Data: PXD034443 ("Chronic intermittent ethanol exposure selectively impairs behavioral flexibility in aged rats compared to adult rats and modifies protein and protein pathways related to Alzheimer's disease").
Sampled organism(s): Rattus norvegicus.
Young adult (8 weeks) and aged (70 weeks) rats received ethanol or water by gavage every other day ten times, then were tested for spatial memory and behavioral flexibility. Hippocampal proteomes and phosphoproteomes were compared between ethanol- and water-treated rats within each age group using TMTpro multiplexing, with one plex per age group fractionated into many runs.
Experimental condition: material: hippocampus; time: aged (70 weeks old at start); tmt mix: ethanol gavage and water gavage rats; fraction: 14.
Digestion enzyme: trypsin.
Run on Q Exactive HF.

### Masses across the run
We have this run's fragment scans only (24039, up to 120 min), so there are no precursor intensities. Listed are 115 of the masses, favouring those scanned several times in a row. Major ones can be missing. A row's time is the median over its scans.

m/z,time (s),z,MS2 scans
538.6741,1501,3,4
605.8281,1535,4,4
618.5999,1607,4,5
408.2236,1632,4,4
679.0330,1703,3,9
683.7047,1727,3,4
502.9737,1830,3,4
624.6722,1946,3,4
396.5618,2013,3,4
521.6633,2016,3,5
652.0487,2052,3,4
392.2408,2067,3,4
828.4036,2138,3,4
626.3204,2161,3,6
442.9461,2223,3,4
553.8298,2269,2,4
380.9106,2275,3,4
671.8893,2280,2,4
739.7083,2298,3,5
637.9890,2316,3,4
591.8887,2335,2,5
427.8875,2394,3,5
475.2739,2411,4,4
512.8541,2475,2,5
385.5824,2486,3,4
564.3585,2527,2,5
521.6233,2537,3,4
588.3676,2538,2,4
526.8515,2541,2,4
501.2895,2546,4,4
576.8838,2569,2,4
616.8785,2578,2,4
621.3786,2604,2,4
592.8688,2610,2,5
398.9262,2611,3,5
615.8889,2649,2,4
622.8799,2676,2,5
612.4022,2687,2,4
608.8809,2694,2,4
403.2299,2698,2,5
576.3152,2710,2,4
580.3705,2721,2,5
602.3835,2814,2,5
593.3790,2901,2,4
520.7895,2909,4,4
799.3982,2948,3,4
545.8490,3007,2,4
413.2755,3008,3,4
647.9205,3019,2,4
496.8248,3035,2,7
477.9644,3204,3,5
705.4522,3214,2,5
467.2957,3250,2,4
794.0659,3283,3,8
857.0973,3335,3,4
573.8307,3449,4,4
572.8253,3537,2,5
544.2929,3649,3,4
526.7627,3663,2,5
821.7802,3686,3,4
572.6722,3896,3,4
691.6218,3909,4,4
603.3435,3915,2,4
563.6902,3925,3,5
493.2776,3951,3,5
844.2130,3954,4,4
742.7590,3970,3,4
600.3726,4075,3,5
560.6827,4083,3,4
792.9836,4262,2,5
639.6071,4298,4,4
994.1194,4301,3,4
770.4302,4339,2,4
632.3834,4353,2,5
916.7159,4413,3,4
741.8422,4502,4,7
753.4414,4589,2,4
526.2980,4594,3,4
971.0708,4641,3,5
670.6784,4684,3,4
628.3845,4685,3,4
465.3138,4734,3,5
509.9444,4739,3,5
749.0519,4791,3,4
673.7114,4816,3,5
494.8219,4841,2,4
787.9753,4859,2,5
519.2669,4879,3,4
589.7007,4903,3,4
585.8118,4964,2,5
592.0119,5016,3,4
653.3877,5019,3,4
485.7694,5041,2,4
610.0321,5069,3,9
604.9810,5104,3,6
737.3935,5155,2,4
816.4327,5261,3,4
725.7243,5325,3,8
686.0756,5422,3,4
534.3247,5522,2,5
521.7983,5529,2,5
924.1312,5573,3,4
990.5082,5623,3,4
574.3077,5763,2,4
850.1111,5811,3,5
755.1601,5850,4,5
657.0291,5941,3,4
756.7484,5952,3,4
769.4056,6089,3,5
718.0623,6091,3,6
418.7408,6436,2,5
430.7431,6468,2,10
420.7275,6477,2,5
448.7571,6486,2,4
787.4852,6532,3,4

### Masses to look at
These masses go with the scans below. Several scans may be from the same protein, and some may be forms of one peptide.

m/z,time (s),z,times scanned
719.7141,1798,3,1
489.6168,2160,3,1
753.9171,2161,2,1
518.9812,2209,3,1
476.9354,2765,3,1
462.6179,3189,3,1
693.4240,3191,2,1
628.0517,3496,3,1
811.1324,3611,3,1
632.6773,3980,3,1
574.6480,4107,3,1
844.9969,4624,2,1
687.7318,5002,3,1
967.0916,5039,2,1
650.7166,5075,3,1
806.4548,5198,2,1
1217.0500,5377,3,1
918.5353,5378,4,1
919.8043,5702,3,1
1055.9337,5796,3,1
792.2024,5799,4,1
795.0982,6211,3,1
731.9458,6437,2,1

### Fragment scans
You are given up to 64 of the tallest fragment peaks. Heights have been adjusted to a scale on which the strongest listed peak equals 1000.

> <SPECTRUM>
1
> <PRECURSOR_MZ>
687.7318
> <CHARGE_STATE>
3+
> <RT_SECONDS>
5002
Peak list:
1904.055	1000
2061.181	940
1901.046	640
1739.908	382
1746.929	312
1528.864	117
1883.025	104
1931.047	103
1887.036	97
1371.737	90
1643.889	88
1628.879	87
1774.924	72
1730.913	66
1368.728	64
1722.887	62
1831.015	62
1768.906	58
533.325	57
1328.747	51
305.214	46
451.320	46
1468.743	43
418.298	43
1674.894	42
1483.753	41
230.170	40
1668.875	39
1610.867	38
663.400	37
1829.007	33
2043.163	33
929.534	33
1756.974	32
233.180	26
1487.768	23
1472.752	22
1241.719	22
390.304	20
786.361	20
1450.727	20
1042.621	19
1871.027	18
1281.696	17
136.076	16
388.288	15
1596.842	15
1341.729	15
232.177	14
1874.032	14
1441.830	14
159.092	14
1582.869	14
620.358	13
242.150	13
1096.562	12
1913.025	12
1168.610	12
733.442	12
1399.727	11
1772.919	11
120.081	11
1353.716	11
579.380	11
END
Assignments: nothing assigned
Best hit: no peptide assigned

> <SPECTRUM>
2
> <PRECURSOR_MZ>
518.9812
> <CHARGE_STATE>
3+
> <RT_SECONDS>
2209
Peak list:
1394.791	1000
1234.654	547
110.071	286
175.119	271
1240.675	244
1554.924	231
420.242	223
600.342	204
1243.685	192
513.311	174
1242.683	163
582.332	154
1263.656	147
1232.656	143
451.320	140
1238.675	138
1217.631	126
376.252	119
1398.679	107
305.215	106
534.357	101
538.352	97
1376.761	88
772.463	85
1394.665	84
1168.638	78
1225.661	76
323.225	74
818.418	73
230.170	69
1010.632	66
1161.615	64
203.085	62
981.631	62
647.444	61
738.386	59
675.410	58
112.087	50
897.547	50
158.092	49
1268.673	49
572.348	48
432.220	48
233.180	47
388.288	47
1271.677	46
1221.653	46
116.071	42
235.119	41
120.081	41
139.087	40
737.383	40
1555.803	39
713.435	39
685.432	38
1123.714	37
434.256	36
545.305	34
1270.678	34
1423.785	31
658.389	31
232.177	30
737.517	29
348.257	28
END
Assignments: 175.119 -> y1, 432.220 -> y4, 545.305 -> y5, 658.389 -> y6, 818.418 -> y7, 737.517 -> b1, 897.547 -> b2, 1010.632 -> b3, 1123.714 -> b4, 158.092 -> y1-NH3, 513.311 -> precursor-NH3³⁺, 1554.924 -> precursor, 112.087 -> Imm-R-NH3, 305.215 -> tag ion
Best hit: (+304.21)-K(+304.21)C(+57.02)LIAGER
Probability correct: 0.90

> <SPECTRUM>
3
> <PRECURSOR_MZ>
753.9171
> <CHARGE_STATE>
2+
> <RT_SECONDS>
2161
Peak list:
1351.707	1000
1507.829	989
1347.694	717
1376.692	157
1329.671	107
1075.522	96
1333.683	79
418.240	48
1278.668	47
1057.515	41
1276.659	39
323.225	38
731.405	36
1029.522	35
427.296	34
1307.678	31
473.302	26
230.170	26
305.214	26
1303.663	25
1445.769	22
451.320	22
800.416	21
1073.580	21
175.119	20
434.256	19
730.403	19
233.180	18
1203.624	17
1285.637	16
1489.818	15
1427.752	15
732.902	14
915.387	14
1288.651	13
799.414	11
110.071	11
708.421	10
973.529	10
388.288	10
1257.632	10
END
Assignments: nothing assigned
Best hit: unidentified

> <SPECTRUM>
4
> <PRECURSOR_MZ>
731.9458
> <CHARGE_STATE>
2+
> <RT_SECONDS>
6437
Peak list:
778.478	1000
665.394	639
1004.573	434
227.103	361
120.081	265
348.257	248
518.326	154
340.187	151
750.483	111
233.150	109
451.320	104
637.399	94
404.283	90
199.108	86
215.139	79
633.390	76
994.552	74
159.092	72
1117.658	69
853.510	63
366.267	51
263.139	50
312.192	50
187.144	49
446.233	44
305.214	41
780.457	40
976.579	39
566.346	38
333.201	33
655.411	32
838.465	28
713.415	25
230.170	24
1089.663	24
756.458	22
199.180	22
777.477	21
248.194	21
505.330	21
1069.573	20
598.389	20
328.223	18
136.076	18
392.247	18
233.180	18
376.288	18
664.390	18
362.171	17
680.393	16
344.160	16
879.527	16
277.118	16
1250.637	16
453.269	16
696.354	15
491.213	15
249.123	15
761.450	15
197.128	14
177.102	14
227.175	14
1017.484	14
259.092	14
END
Assignments: nothing assigned
Best hit: none found

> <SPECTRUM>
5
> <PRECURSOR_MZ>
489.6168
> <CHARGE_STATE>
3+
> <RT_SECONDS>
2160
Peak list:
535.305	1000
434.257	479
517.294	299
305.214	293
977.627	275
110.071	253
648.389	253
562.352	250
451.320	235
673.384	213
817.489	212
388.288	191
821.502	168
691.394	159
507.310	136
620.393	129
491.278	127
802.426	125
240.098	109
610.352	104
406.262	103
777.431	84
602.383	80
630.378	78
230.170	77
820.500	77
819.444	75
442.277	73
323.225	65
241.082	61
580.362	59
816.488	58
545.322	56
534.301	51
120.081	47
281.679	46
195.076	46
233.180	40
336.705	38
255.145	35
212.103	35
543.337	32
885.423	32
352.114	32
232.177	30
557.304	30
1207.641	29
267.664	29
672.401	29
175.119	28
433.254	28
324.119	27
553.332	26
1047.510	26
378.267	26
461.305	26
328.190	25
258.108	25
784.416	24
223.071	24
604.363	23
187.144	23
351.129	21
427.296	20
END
Assignments: 451.320 -> y1, 562.352 -> y2, 281.679 -> y2²⁺, 517.294 -> y6²⁺, 434.257 -> b1, 535.305 -> b2, 648.389 -> b3, 777.431 -> b4, 545.322 -> y2-NH3, 672.401 -> y3-H2O, 673.384 -> y3-NH3, 336.705 -> y3-H2O²⁺, 802.426 -> y4-NH3, 630.378 -> b3-H2O, 406.262 -> a1, 507.310 -> a2, 620.393 -> a3, 212.103 -> QE(-18.01)-CO internal, 240.098 -> QE(-18.01) internal, 258.108 -> EQ internal, 305.214 -> tag ion
Best hit: (+304.21)-ETIEQE(-18.01)K(+304.21)
Probability correct: 0.85
Other possibilities: something else, probability 0.15

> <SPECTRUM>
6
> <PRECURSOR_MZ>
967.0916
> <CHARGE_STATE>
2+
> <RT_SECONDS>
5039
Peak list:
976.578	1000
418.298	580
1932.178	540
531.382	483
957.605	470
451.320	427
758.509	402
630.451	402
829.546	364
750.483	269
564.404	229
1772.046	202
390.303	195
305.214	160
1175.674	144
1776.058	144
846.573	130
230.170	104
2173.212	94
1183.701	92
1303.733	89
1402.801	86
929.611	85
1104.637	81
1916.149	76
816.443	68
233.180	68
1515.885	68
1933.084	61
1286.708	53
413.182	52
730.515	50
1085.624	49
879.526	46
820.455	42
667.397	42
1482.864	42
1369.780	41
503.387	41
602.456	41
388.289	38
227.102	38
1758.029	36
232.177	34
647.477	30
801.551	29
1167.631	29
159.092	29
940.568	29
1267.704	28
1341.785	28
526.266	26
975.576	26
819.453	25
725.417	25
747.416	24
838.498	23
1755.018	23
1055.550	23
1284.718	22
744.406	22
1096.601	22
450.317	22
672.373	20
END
Assignments: 451.320 -> y1, 564.404 -> y2, 750.483 -> y3, 879.526 -> y4, 976.578 -> y5, 1104.637 -> y6, 1175.674 -> y7, 1303.733 -> y8, 1402.801 -> y9, 1515.885 -> y10, 418.298 -> b1, 531.382 -> b2, 630.451 -> b3, 758.509 -> b4, 829.546 -> b5, 957.605 -> b6, 1183.701 -> b8, 1369.780 -> b9, 1482.864 -> b10, 1286.708 -> y8-NH3, 390.303 -> a1, 503.387 -> a2, 602.456 -> a3, 730.515 -> a4, 801.551 -> a5, 929.611 -> a6, 1341.785 -> a9, 227.102 -> PE internal, 413.182 -> PEW internal, 526.266 -> PEWL internal, 159.092 -> Imm-W, 305.214 -> tag ion
Best hit: (+304.21)-IIVQAQPEWLK(+304.21)
Probability correct: 0.99
Looks chimeric with: (+304.21)-SLGYLC(+57.02)GLVSEK(+304.21), 2+, precursor 967.55. Ions: 667.397 -> y3, 725.417 -> b4, 838.498 -> b5, 1055.550 -> b7, 1096.601 -> y7, 1267.704 -> b9

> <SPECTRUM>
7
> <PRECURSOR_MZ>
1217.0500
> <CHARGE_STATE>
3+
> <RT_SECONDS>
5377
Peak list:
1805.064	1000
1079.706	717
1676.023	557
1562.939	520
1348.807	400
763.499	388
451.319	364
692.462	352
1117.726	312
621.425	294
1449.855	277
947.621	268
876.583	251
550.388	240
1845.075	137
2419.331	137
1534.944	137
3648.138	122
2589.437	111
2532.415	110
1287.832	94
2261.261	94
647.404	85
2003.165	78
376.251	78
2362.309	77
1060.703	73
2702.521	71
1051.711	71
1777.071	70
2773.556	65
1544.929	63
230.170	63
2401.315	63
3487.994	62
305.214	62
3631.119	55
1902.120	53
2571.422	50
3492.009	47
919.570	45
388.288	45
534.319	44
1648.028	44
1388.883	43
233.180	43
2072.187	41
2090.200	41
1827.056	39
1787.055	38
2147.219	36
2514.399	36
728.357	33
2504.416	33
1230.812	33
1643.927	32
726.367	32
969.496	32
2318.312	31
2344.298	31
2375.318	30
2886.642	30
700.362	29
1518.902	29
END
Assignments: 451.319 -> y1, 550.388 -> y2, 621.425 -> y3, 692.462 -> y4, 763.499 -> y5, 876.583 -> y6, 947.621 -> y7, 1060.703 -> y8, 1117.726 -> y9, 1230.812 -> y10, 1287.832 -> y11, 1388.883 -> y12, 1845.075 -> y17, 376.251 -> b1, 534.319 -> b3, 647.404 -> b4, 1079.706 -> b5, 1348.807 -> b8, 1449.855 -> b9, 1562.939 -> b10, 1676.023 -> b11, 1805.064 -> b12, 1902.120 -> b13, 2003.165 -> b14, 2090.200 -> b15, 2147.219 -> b16, 2261.261 -> b17, 2362.309 -> b18, 2419.331 -> b19, 2532.415 -> b20, 2589.437 -> b21, 2702.521 -> b22, 2773.556 -> b23, 2886.642 -> b24, 1827.056 -> y17-H2O, 1544.929 -> b10-H2O, 1787.055 -> b12-H2O, 2072.187 -> b15-H2O, 2344.298 -> b18-H2O, 2401.315 -> b19-H2O, 2514.399 -> b20-H2O, 2571.422 -> b21-H2O, 1051.711 -> a5, 1534.944 -> a10, 1648.028 -> a11, 1777.071 -> a12, 2504.416 -> a20, 305.214 -> tag ion
Best hit: (+304.21)-AGTLK(+304.21)PGDTIIEPTSGNTGIGLALAAAVK(+304.21)
Probability correct: 0.99

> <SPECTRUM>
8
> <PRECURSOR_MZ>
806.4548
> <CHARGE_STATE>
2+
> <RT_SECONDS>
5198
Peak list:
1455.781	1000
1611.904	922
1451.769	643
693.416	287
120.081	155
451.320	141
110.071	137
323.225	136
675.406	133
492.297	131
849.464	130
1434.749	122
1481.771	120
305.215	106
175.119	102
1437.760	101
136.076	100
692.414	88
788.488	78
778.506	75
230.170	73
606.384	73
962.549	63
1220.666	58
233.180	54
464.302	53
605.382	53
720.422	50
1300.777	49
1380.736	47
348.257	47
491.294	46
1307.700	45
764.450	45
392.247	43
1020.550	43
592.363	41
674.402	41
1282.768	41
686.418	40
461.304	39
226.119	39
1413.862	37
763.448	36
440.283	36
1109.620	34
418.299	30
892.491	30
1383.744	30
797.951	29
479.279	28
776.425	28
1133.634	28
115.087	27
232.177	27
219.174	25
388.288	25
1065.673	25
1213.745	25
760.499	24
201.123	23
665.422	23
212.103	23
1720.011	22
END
Assignments: 175.119 -> y1, 763.448 -> y6, 892.491 -> y7, 1020.550 -> y8, 1133.634 -> y9, 1220.666 -> y10, 392.247 -> b1, 479.279 -> b2, 592.363 -> b3, 720.422 -> b4, 849.464 -> b5, 962.549 -> b6, 1109.620 -> b7, 1611.904 -> precursor, 120.081 -> Imm-F, 305.215 -> tag ion
Best hit: (+304.21)-SSIQELFQSIR
Probability correct: 0.90

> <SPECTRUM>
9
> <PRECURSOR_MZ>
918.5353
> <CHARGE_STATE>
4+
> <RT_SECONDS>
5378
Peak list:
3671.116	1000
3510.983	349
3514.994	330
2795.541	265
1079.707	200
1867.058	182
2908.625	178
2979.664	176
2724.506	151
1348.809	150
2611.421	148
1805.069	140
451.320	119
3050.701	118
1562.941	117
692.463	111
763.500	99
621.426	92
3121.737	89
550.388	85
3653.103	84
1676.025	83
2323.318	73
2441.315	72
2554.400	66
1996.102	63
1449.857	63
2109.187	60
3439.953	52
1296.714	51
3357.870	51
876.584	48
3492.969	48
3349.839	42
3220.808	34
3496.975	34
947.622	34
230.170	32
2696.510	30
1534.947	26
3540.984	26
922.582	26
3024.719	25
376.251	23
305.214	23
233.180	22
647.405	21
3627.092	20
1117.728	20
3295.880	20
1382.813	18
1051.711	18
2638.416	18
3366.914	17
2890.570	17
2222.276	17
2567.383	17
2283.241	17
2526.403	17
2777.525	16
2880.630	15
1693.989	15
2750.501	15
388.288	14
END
Assignments: nothing assigned
Best hit: unknown

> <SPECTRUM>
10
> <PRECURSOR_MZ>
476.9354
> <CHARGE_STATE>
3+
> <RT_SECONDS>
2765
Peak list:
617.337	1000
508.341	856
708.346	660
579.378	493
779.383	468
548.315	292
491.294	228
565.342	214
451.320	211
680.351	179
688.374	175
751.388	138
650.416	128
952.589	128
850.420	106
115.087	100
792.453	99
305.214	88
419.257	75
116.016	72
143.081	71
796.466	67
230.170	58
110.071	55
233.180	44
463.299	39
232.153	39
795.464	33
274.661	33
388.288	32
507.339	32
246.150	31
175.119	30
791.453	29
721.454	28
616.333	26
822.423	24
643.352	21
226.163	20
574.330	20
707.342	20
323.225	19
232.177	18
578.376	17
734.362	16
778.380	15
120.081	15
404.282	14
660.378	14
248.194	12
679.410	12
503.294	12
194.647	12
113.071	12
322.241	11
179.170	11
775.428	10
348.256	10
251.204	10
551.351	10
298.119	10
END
Assignments: 451.320 -> y1, 226.163 -> y1²⁺, 508.341 -> y2, 579.378 -> y3, 650.416 -> y4, 721.454 -> y5, 491.294 -> b1, 548.315 -> b2, 708.346 -> b3, 779.383 -> b4, 850.420 -> b5, 463.299 -> a1, 680.351 -> a3, 751.388 -> a4, 822.423 -> a5, 115.087 -> AA-CO internal, 143.081 -> AA internal, 305.214 -> tag ion
Best hit: (+304.21)-WGC(+57.02)AAAGK(+304.21)
Probability correct: 0.99

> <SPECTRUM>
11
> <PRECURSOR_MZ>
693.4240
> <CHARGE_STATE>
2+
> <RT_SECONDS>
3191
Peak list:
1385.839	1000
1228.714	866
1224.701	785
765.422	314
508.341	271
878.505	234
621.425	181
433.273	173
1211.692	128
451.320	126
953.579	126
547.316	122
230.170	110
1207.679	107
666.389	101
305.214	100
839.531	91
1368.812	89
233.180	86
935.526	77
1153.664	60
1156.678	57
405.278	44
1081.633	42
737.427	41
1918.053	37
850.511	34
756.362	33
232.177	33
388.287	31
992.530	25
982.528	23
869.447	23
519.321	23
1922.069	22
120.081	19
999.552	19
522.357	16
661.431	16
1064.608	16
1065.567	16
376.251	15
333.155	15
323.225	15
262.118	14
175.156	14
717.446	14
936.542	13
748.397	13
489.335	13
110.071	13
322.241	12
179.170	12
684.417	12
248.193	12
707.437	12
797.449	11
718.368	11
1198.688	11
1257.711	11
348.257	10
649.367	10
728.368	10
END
Assignments: 451.320 -> y1, 508.341 -> y2, 621.425 -> y3, 839.531 -> y5, 953.579 -> y6, 433.273 -> b1, 547.316 -> b2, 765.422 -> b4, 878.505 -> b5, 935.526 -> b6, 936.542 -> y6-NH3, 748.397 -> b4-NH3, 405.278 -> a1, 519.321 -> a2, 666.389 -> a3, 737.427 -> a4, 850.511 -> a5, 684.417 -> precursor-H2O²⁺, 1385.839 -> precursor, 333.155 -> NFA internal, 120.081 -> Imm-F, 305.214 -> tag ion
Best hit: (+304.21)-QNFALGK(+304.21)
Probability correct: 0.98

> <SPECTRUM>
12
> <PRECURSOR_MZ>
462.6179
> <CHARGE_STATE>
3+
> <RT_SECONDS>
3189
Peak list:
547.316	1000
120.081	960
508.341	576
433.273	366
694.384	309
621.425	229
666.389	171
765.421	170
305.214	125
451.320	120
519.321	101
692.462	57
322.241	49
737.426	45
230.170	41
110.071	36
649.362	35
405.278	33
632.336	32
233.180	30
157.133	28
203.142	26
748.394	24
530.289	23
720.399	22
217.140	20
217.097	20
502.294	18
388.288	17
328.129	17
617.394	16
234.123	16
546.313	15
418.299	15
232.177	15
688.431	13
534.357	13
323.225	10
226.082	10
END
Same neutral mass as scan 11, at another charge and at about the same time. The peaks in common include that scan's b1, b2, b4, y1, y2 and y3.
Assignments: 451.320 -> y1, 508.341 -> y2, 621.425 -> y3, 692.462 -> y4, 433.273 -> b1, 547.316 -> b2, 694.384 -> b3, 765.421 -> b4, 530.289 -> b2-NH3, 748.394 -> b4-NH3, 405.278 -> a1, 519.321 -> a2, 666.389 -> a3, 737.426 -> a4, 120.081 -> Imm-F, 305.214 -> tag ion
Best hit: (+304.21)-QNFALGK(+304.21)
Probability correct: 0.99

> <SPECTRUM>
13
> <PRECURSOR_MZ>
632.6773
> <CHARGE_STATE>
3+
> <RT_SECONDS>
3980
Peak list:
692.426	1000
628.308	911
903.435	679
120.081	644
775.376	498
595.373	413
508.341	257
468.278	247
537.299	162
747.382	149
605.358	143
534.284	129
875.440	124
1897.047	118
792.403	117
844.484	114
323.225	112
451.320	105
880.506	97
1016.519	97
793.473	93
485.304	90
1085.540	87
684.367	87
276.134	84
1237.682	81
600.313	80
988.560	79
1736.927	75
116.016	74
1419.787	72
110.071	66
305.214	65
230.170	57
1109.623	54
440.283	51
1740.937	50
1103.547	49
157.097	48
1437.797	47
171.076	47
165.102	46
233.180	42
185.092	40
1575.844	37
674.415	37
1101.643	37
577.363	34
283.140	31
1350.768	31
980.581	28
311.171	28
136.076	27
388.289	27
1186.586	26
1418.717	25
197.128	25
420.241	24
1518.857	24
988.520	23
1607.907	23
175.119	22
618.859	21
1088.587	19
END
Assignments: 451.320 -> y1, 508.341 -> y2, 595.373 -> y3, 692.426 -> y4, 793.473 -> y5, 880.506 -> y6, 468.278 -> b1, 628.308 -> b2, 775.376 -> b3, 903.435 -> b4, 1016.519 -> b5, 1103.547 -> b6, 577.363 -> y3-H2O, 674.415 -> y4-H2O, 1085.540 -> b6-H2O, 1186.586 -> b7-H2O, 440.283 -> a1, 600.313 -> a2, 747.382 -> a3, 875.440 -> a4, 988.520 -> a5, 157.097 -> PS-CO internal, 185.092 -> PS internal, 276.134 -> FQ internal, 120.081 -> Imm-F, 136.076 -> Imm-Y, 305.214 -> tag ion
Best hit: (+304.21)-YC(+57.02)FQISTPSGK(+304.21)
Probability correct: 0.99

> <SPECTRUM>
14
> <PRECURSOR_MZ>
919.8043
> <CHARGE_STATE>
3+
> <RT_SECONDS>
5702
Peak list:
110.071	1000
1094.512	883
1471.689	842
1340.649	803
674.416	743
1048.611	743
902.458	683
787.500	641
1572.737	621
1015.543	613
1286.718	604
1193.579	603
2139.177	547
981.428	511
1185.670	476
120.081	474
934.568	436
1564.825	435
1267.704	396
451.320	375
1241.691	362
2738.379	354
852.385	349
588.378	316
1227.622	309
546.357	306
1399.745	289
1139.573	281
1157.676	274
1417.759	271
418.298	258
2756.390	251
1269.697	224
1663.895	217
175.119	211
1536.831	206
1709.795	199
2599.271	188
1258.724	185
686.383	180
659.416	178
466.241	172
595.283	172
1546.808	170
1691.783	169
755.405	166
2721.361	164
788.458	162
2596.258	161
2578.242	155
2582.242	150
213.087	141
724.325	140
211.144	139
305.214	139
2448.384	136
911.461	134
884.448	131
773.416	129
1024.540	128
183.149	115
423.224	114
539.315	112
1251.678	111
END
Assignments: 175.119 -> y1, 466.241 -> y3, 595.283 -> y4, 724.325 -> y5, 852.385 -> y6, 981.428 -> y7, 1094.512 -> y8, 1193.579 -> y9, 1340.649 -> y10, 1471.689 -> y11, 1572.737 -> y12, 1709.795 -> y13, 418.298 -> b1, 546.357 -> b2, 674.416 -> b3, 787.500 -> b4, 934.568 -> b5, 1048.611 -> b6, 1185.670 -> b7, 1286.718 -> b8, 1417.759 -> b9, 1564.825 -> b10, 1663.895 -> b11, 1691.783 -> y13-H2O, 1269.697 -> b8-NH3, 1399.745 -> b9-H2O, 1546.808 -> b10-H2O, 1157.676 -> a7, 1258.724 -> a8, 1536.831 -> a10, 110.071 -> Imm-H, 120.081 -> Imm-F, 305.214 -> tag ion
Best hit: (+304.21)-LQQLFNHTMFVLEQEEYQR
Probability correct: 0.99

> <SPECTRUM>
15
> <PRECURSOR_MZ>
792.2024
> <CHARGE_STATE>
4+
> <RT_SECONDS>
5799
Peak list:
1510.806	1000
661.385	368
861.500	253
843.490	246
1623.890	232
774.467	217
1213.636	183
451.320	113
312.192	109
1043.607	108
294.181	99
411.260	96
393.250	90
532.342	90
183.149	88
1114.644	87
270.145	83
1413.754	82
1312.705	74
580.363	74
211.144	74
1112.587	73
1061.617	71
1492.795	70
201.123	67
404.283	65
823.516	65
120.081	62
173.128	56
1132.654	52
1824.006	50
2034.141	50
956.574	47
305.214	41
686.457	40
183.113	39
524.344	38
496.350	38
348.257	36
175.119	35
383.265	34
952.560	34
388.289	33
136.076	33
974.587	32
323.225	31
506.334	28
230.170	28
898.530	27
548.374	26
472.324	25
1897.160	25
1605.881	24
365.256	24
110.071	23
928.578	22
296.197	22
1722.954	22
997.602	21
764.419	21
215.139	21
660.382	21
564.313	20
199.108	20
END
Assignments: 175.119 -> y1, 472.324 -> y4, 686.457 -> y6, 823.516 -> y7, 952.560 -> y8, 1112.587 -> y9, 1213.636 -> y10, 1312.705 -> y11, 1413.754 -> y12, 1510.806 -> y13, 1623.890 -> y14, 1722.954 -> y15, 1824.006 -> y16, 2034.141 -> y18, 404.283 -> b1, 532.342 -> b2, 661.385 -> b3, 774.467 -> b4, 861.500 -> b5, 974.587 -> b6, 1061.617 -> b7, 1132.654 -> b8, 1492.795 -> y13-H2O, 1605.881 -> y14-H2O, 843.490 -> b5-H2O, 956.574 -> b6-H2O, 1043.607 -> b7-H2O, 1114.644 -> b8-H2O, 173.128 -> LS-CO internal, 183.113 -> LS-H2O internal, 183.149 -> PL-CO internal, 199.108 -> PT internal, 201.123 -> LS internal, 211.144 -> PL internal, 215.139 -> LT internal, 294.181 -> PLT-H2O internal, 312.192 -> PLT internal, 411.260 -> PLTV internal, 524.344 -> PLTVL internal, 110.071 -> Imm-H, 305.214 -> tag ion
Best hit: (+304.21)-VQELSLSAPLTVLPTVTC(+57.02)EHTIAILR
Probability correct: 0.99

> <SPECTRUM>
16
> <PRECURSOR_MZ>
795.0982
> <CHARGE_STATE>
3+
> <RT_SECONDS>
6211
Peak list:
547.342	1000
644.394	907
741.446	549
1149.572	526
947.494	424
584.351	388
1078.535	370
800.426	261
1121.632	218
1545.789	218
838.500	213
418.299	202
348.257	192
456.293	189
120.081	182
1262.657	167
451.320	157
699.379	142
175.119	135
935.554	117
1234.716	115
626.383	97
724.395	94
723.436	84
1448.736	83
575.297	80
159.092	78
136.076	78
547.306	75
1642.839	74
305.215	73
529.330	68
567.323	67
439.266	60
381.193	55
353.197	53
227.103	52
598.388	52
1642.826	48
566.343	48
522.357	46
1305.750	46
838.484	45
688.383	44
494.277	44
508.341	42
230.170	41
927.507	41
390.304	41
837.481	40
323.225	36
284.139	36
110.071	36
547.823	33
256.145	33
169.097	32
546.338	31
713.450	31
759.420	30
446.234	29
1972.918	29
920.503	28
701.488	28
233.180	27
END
Assignments: 175.119 -> y1, 456.293 -> y4, 584.351 -> y5, 699.379 -> y6, 800.426 -> y7, 947.494 -> y8, 1078.535 -> y9, 1149.572 -> y10, 1262.657 -> y11, 1448.736 -> y12, 1545.789 -> y13, 1642.839 -> y14, 418.299 -> b1, 547.342 -> b2, 644.394 -> b3, 741.446 -> b4, 838.500 -> b5, 935.554 -> b6, 1121.632 -> b7, 1234.716 -> b8, 1305.750 -> b9, 439.266 -> y4-NH3, 567.323 -> y5-NH3, 529.330 -> b2-H2O, 626.383 -> b3-H2O, 723.436 -> b4-H2O, 390.304 -> a1, 713.450 -> a4, 169.097 -> PA internal, 227.103 -> EP internal, 256.145 -> PW-CO internal, 284.139 -> PW internal, 381.193 -> PPW internal, 494.277 -> PPWL internal, 575.297 -> PPPPW internal, 688.383 -> PPPPWL internal, 120.081 -> Imm-F, 159.092 -> Imm-W, 305.215 -> tag ion
Best hit: (+304.21)-LEPPPPWLAMFTDQPALR
Probability correct: 0.99

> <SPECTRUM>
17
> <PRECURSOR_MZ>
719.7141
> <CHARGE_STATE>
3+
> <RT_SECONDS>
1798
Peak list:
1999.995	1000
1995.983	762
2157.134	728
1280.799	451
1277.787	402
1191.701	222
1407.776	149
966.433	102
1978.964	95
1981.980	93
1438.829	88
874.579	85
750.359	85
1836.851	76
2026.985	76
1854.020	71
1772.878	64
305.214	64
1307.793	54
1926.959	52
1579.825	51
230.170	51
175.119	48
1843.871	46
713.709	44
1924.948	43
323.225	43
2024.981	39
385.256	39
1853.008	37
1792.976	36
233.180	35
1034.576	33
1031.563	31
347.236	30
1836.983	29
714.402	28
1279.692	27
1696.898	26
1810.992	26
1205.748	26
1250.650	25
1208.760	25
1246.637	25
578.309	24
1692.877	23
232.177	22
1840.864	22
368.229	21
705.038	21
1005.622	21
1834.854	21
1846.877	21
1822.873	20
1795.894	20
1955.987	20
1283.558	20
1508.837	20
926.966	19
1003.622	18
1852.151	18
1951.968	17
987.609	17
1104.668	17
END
Assignments: 175.119 -> y1, 385.256 -> y3, 874.579 -> y5, 1003.622 -> y6, 1104.668 -> y7, 1191.701 -> y8, 1407.776 -> y10, 1579.825 -> y12, 1795.894 -> y14, 578.309 -> b3, 750.359 -> b5, 966.433 -> b7, 1283.558 -> b10, 1772.878 -> b12, 368.229 -> y3-NH3, 713.709 -> precursor-H2O³⁺, 2157.134 -> precursor, 305.214 -> tag ion
Best hit: (+304.21)-GSEGDTDSTEGK(+304.21)PIR
Probability correct: 0.99

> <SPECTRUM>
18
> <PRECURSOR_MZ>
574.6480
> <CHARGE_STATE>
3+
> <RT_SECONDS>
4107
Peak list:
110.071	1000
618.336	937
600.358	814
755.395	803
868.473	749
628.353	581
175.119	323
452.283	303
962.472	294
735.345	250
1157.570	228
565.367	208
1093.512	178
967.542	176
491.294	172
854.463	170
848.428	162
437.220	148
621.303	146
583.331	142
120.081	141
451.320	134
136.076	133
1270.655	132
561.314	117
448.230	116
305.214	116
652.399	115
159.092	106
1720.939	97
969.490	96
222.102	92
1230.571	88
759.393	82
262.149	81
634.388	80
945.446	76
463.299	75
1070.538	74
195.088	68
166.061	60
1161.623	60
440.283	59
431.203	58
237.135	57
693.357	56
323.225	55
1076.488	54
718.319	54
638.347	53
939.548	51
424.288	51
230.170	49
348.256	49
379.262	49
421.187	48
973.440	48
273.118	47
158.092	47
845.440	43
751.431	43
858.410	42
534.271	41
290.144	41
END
Assignments: 175.119 -> y1, 262.149 -> y2, 448.230 -> y3, 561.314 -> y4, 618.336 -> y5, 755.395 -> y6, 854.463 -> y7, 969.490 -> y8, 1070.538 -> y9, 1157.570 -> y10, 1270.655 -> y11, 452.283 -> b1, 565.367 -> b2, 652.399 -> b3, 868.473 -> b5, 967.542 -> b6, 1161.623 -> b8, 158.092 -> y1-NH3, 431.203 -> y3-NH3, 634.388 -> b3-H2O, 424.288 -> a1, 939.548 -> a6, 195.088 -> HG internal, 237.135 -> VH internal, 110.071 -> Imm-H, 120.081 -> Imm-F, 159.092 -> Imm-W, 305.214 -> tag ion
Best hit: (+304.21)-FISTDVHGIWSR
Probability correct: 0.99
Looks chimeric with: (+304.21)-WHMNLNSLMDR, 3+, precursor 574.29. Ions: 290.144 -> y2, 421.187 -> y3, 534.271 -> y4, 621.303 -> y5, 628.353 -> b2, 735.345 -> y6, 759.393 -> b3, 848.428 -> y7, 962.472 -> y8, 1093.512 -> y9, 1230.571 -> y10

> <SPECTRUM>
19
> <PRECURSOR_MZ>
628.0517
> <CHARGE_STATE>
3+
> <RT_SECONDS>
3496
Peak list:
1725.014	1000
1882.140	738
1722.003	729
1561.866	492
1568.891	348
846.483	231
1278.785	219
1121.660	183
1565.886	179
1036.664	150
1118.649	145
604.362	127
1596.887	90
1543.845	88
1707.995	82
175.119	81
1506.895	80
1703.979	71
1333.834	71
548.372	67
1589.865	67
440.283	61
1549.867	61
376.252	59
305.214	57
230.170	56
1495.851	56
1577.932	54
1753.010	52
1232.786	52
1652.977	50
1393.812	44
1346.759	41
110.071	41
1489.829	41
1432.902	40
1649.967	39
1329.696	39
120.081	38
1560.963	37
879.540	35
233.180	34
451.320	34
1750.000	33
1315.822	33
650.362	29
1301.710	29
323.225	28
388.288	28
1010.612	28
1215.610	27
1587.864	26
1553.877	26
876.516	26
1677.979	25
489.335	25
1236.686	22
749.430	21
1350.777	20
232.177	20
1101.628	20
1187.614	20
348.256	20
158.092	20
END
Assignments: 175.119 -> y1, 650.362 -> y5, 749.430 -> y6, 846.483 -> y7, 1278.785 -> y8, 1393.812 -> y9, 1506.895 -> y10, 376.252 -> b1, 489.335 -> b2, 604.362 -> b3, 1036.664 -> b4, 1232.786 -> b6, 1333.834 -> b7, 1432.902 -> b8, 1560.963 -> b9, 158.092 -> y1-NH3, 1315.822 -> b7-H2O, 348.256 -> a1, 1882.140 -> precursor, 120.081 -> Imm-F, 305.214 -> tag ion
Best hit: (+304.21)-ALDK(+304.21)PVTVQFR
Probability correct: 0.99

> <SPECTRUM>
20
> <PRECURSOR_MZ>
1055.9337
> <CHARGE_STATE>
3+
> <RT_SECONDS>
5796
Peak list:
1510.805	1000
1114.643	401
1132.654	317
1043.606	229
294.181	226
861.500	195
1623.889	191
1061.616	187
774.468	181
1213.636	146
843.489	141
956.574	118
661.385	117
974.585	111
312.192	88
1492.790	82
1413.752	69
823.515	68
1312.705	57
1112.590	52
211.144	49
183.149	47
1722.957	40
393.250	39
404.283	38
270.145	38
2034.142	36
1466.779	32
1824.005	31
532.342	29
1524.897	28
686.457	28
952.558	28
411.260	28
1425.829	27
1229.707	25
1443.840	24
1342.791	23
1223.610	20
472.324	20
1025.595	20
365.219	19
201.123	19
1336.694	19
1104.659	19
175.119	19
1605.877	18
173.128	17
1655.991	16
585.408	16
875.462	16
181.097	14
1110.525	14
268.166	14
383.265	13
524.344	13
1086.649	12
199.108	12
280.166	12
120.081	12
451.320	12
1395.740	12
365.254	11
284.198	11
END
Same neutral mass as scan 15, at another charge and at about the same time. The peaks in common include that scan's y10, y11, y12, y13, y14, y15, y16 and y18.
Assignments: 175.119 -> y1, 472.324 -> y4, 585.408 -> y5, 686.457 -> y6, 823.515 -> y7, 952.558 -> y8, 1112.590 -> y9, 1213.636 -> y10, 1312.705 -> y11, 1413.752 -> y12, 1510.805 -> y13, 1623.889 -> y14, 1722.957 -> y15, 1824.005 -> y16, 2034.142 -> y18, 404.283 -> b1, 532.342 -> b2, 661.385 -> b3, 774.468 -> b4, 861.500 -> b5, 974.585 -> b6, 1061.616 -> b7, 1132.654 -> b8, 1229.707 -> b9, 1342.791 -> b10, 1443.840 -> b11, 1655.991 -> b13, 1395.740 -> y12-H2O, 1492.790 -> y13-H2O, 1605.877 -> y14-H2O, 843.489 -> b5-H2O, 956.574 -> b6-H2O, 1043.606 -> b7-H2O, 1114.643 -> b8-H2O, 1425.829 -> b11-H2O, 1524.897 -> b12-H2O, 1104.659 -> a8, 173.128 -> LS-CO internal, 181.097 -> PT-H2O internal, 183.149 -> PL-CO internal, 199.108 -> PT internal, 201.123 -> LS internal, 211.144 -> PL internal, 294.181 -> PLT-H2O internal, 312.192 -> PLT internal, 411.260 -> PLTV internal, 524.344 -> PLTVL internal
Best hit: (+304.21)-VQELSLSAPLTVLPTVTC(+57.02)EHTIAILR
Probability correct: 0.99

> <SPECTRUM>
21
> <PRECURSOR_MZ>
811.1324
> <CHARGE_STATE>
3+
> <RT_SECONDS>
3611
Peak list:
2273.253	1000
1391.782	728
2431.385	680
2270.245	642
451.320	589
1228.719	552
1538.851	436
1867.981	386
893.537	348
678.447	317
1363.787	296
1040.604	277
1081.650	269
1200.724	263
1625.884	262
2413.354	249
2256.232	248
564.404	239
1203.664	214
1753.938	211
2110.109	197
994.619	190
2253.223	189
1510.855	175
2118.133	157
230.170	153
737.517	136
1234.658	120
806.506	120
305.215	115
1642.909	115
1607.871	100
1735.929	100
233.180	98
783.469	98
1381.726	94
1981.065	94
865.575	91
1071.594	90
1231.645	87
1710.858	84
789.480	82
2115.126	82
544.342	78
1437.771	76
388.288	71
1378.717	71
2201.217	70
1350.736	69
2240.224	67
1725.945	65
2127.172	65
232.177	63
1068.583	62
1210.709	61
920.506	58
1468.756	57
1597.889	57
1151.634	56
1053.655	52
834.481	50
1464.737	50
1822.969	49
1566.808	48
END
Assignments: 451.320 -> y1, 564.404 -> y2, 678.447 -> y3, 806.506 -> y4, 893.537 -> y5, 1040.604 -> y6, 1203.664 -> y7, 1350.736 -> y8, 1437.771 -> y9, 1566.808 -> y10, 737.517 -> b1, 865.575 -> b2, 994.619 -> b3, 1081.650 -> b4, 1228.719 -> b5, 1391.782 -> b6, 1538.851 -> b7, 1625.884 -> b8, 1753.938 -> b9, 1867.981 -> b10, 1981.065 -> b11, 789.480 -> y4-NH3, 1210.709 -> b5-H2O, 1607.871 -> b8-H2O, 1735.929 -> b9-H2O, 1053.655 -> a4, 1200.724 -> a5, 1363.787 -> a6, 1510.855 -> a7, 1597.889 -> a8, 1725.945 -> a9, 2431.385 -> precursor, 305.215 -> tag ion
Best hit: (+304.21)-K(+304.21)QESFYFSQNIK(+304.21)
Probability correct: 0.99

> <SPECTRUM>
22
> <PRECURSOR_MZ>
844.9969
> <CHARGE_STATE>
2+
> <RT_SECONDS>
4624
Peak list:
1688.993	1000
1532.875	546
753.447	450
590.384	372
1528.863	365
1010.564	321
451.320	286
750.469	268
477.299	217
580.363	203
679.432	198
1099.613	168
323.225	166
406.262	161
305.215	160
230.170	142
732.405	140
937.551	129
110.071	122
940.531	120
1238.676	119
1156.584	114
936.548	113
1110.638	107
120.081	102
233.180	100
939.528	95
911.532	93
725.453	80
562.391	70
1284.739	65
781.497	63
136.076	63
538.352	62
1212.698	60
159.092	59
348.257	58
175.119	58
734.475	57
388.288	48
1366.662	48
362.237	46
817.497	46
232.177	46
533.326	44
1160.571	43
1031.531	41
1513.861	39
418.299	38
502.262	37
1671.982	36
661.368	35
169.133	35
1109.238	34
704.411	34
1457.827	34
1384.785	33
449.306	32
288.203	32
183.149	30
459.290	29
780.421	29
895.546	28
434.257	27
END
Assignments: 451.320 -> y1, 580.363 -> y2, 679.432 -> y3, 750.469 -> y4, 936.548 -> y5, 1099.613 -> y6, 1212.698 -> y7, 406.262 -> b1, 477.299 -> b2, 590.384 -> b3, 753.447 -> b4, 939.528 -> b5, 1010.564 -> b6, 1238.676 -> b8, 459.290 -> b2-H2O, 449.306 -> a2, 562.391 -> a3, 725.453 -> a4, 911.532 -> a5, 1688.993 -> precursor, 136.076 -> Imm-Y, 159.092 -> Imm-W, 305.215 -> tag ion, 937.551 -> y5+i
Best hit: (+304.21)-TALYWAVEK(+304.21)
Probability correct: 0.99

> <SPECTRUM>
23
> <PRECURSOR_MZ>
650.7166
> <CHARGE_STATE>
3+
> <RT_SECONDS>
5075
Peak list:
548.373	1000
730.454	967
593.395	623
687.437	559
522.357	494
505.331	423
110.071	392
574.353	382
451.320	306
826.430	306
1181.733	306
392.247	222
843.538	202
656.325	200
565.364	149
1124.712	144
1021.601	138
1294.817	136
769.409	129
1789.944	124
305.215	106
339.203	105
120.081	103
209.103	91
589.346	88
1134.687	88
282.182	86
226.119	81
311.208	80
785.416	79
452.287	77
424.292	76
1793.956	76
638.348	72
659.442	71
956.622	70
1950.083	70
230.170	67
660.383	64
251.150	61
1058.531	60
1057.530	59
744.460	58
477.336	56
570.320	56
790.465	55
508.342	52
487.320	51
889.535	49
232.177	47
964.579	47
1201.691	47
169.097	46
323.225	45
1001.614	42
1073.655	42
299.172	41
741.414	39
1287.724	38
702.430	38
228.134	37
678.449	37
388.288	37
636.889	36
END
Assignments: 451.320 -> y1, 522.357 -> y2, 593.395 -> y3, 730.454 -> y4, 843.538 -> y5, 956.622 -> y6, 1124.712 -> y8, 1181.733 -> y9, 1294.817 -> y10, 392.247 -> b1, 505.331 -> b2, 656.325 -> b3, 769.409 -> b4, 826.430 -> b5, 487.320 -> b2-H2O, 741.414 -> b12-H2O²⁺, 477.336 -> a2, 169.097 -> PA internal, 209.103 -> HA internal, 226.119 -> GPA internal, 251.150 -> IH internal, 282.182 -> PAL internal, 339.203 -> LGPA internal, 110.071 -> Imm-H, 305.215 -> tag ion
Best hit: (+304.21)-SLC(+47.98)LGPALIHAAK(+304.21)
Probability correct: 0.90

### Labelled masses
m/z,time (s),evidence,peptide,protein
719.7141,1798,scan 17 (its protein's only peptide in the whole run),(+304.21)-GSEGDTDSTEGK(+304.21)PIR,Crybg3 (rests on one peptide)
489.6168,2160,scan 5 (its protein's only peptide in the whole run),(+304.21)-ETIEQE(-18.01)K(+304.21),Stx1b (or a close relative) (rests on one peptide)
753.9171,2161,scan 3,not assigned,-
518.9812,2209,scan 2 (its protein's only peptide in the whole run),(+304.21)-K(+304.21)C(+57.02)LIAGER,Slc9a1 (rests on one peptide)
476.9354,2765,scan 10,(+304.21)-WGC(+57.02)AAAGK(+304.21),Cntn2
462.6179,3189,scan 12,(+304.21)-QNFALGK(+304.21),Appl2
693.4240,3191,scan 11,(+304.21)-QNFALGK(+304.21),Appl2
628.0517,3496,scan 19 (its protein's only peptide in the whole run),(+304.21)-ALDK(+304.21)PVTVQFR,Celsr2 (rests on one peptide)
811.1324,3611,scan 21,(+304.21)-K(+304.21)QESFYFSQNIK(+304.21),Appl2
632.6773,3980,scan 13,(+304.21)-YC(+57.02)FQISTPSGK(+304.21),Appl2
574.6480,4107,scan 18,(+304.21)-FISTDVHGIWSR,Uba6
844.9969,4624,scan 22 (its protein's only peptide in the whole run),(+304.21)-TALYWAVEK(+304.21),Kidins220 (rests on one peptide)
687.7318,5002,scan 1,not assigned,-
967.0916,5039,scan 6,(+304.21)-IIVQAQPEWLK(+304.21),Cntn2
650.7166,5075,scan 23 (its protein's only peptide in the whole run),(+304.21)-SLC(+47.98)LGPALIHAAK(+304.21),Sdhc (rests on one peptide)
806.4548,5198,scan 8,(+304.21)-SSIQELFQSIR,Dock3
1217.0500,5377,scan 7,(+304.21)-AGTLK(+304.21)PGDTIIEPTSGNTGIGLALAAAVK(+304.21),Cbs
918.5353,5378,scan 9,not assigned,-
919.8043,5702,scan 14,(+304.21)-LQQLFNHTMFVLEQEEYQR,Myh14
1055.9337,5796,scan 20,(+304.21)-VQELSLSAPLTVLPTVTC(+57.02)EHTIAILR,Cbs
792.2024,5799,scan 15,(+304.21)-VQELSLSAPLTVLPTVTC(+57.02)EHTIAILR,Cbs
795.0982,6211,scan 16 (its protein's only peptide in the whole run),(+304.21)-LEPPPPWLAMFTDQPALR,Rtkn (rests on one peptide)
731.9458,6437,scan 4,not assigned,-

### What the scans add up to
- Scans 6 and 10: 2 peptides of Contactin-2 (Cntn2, P22063). These scans cover residues 323-333 and 348-355 of its 1040 residues.
- Scans 7, 15 and 20: 2 peptides of Cystathionine beta-synthase (Cbs, P32232). These scans cover residues 130-158 and 410-435 of its 561 residues.
- Scans 11, 12, 13 and 21: 3 peptides of DCC-interacting protein 13-beta (Appl2, B4F779). These scans cover residues 71-77, 340-350 and 407-418 of its 662 residues.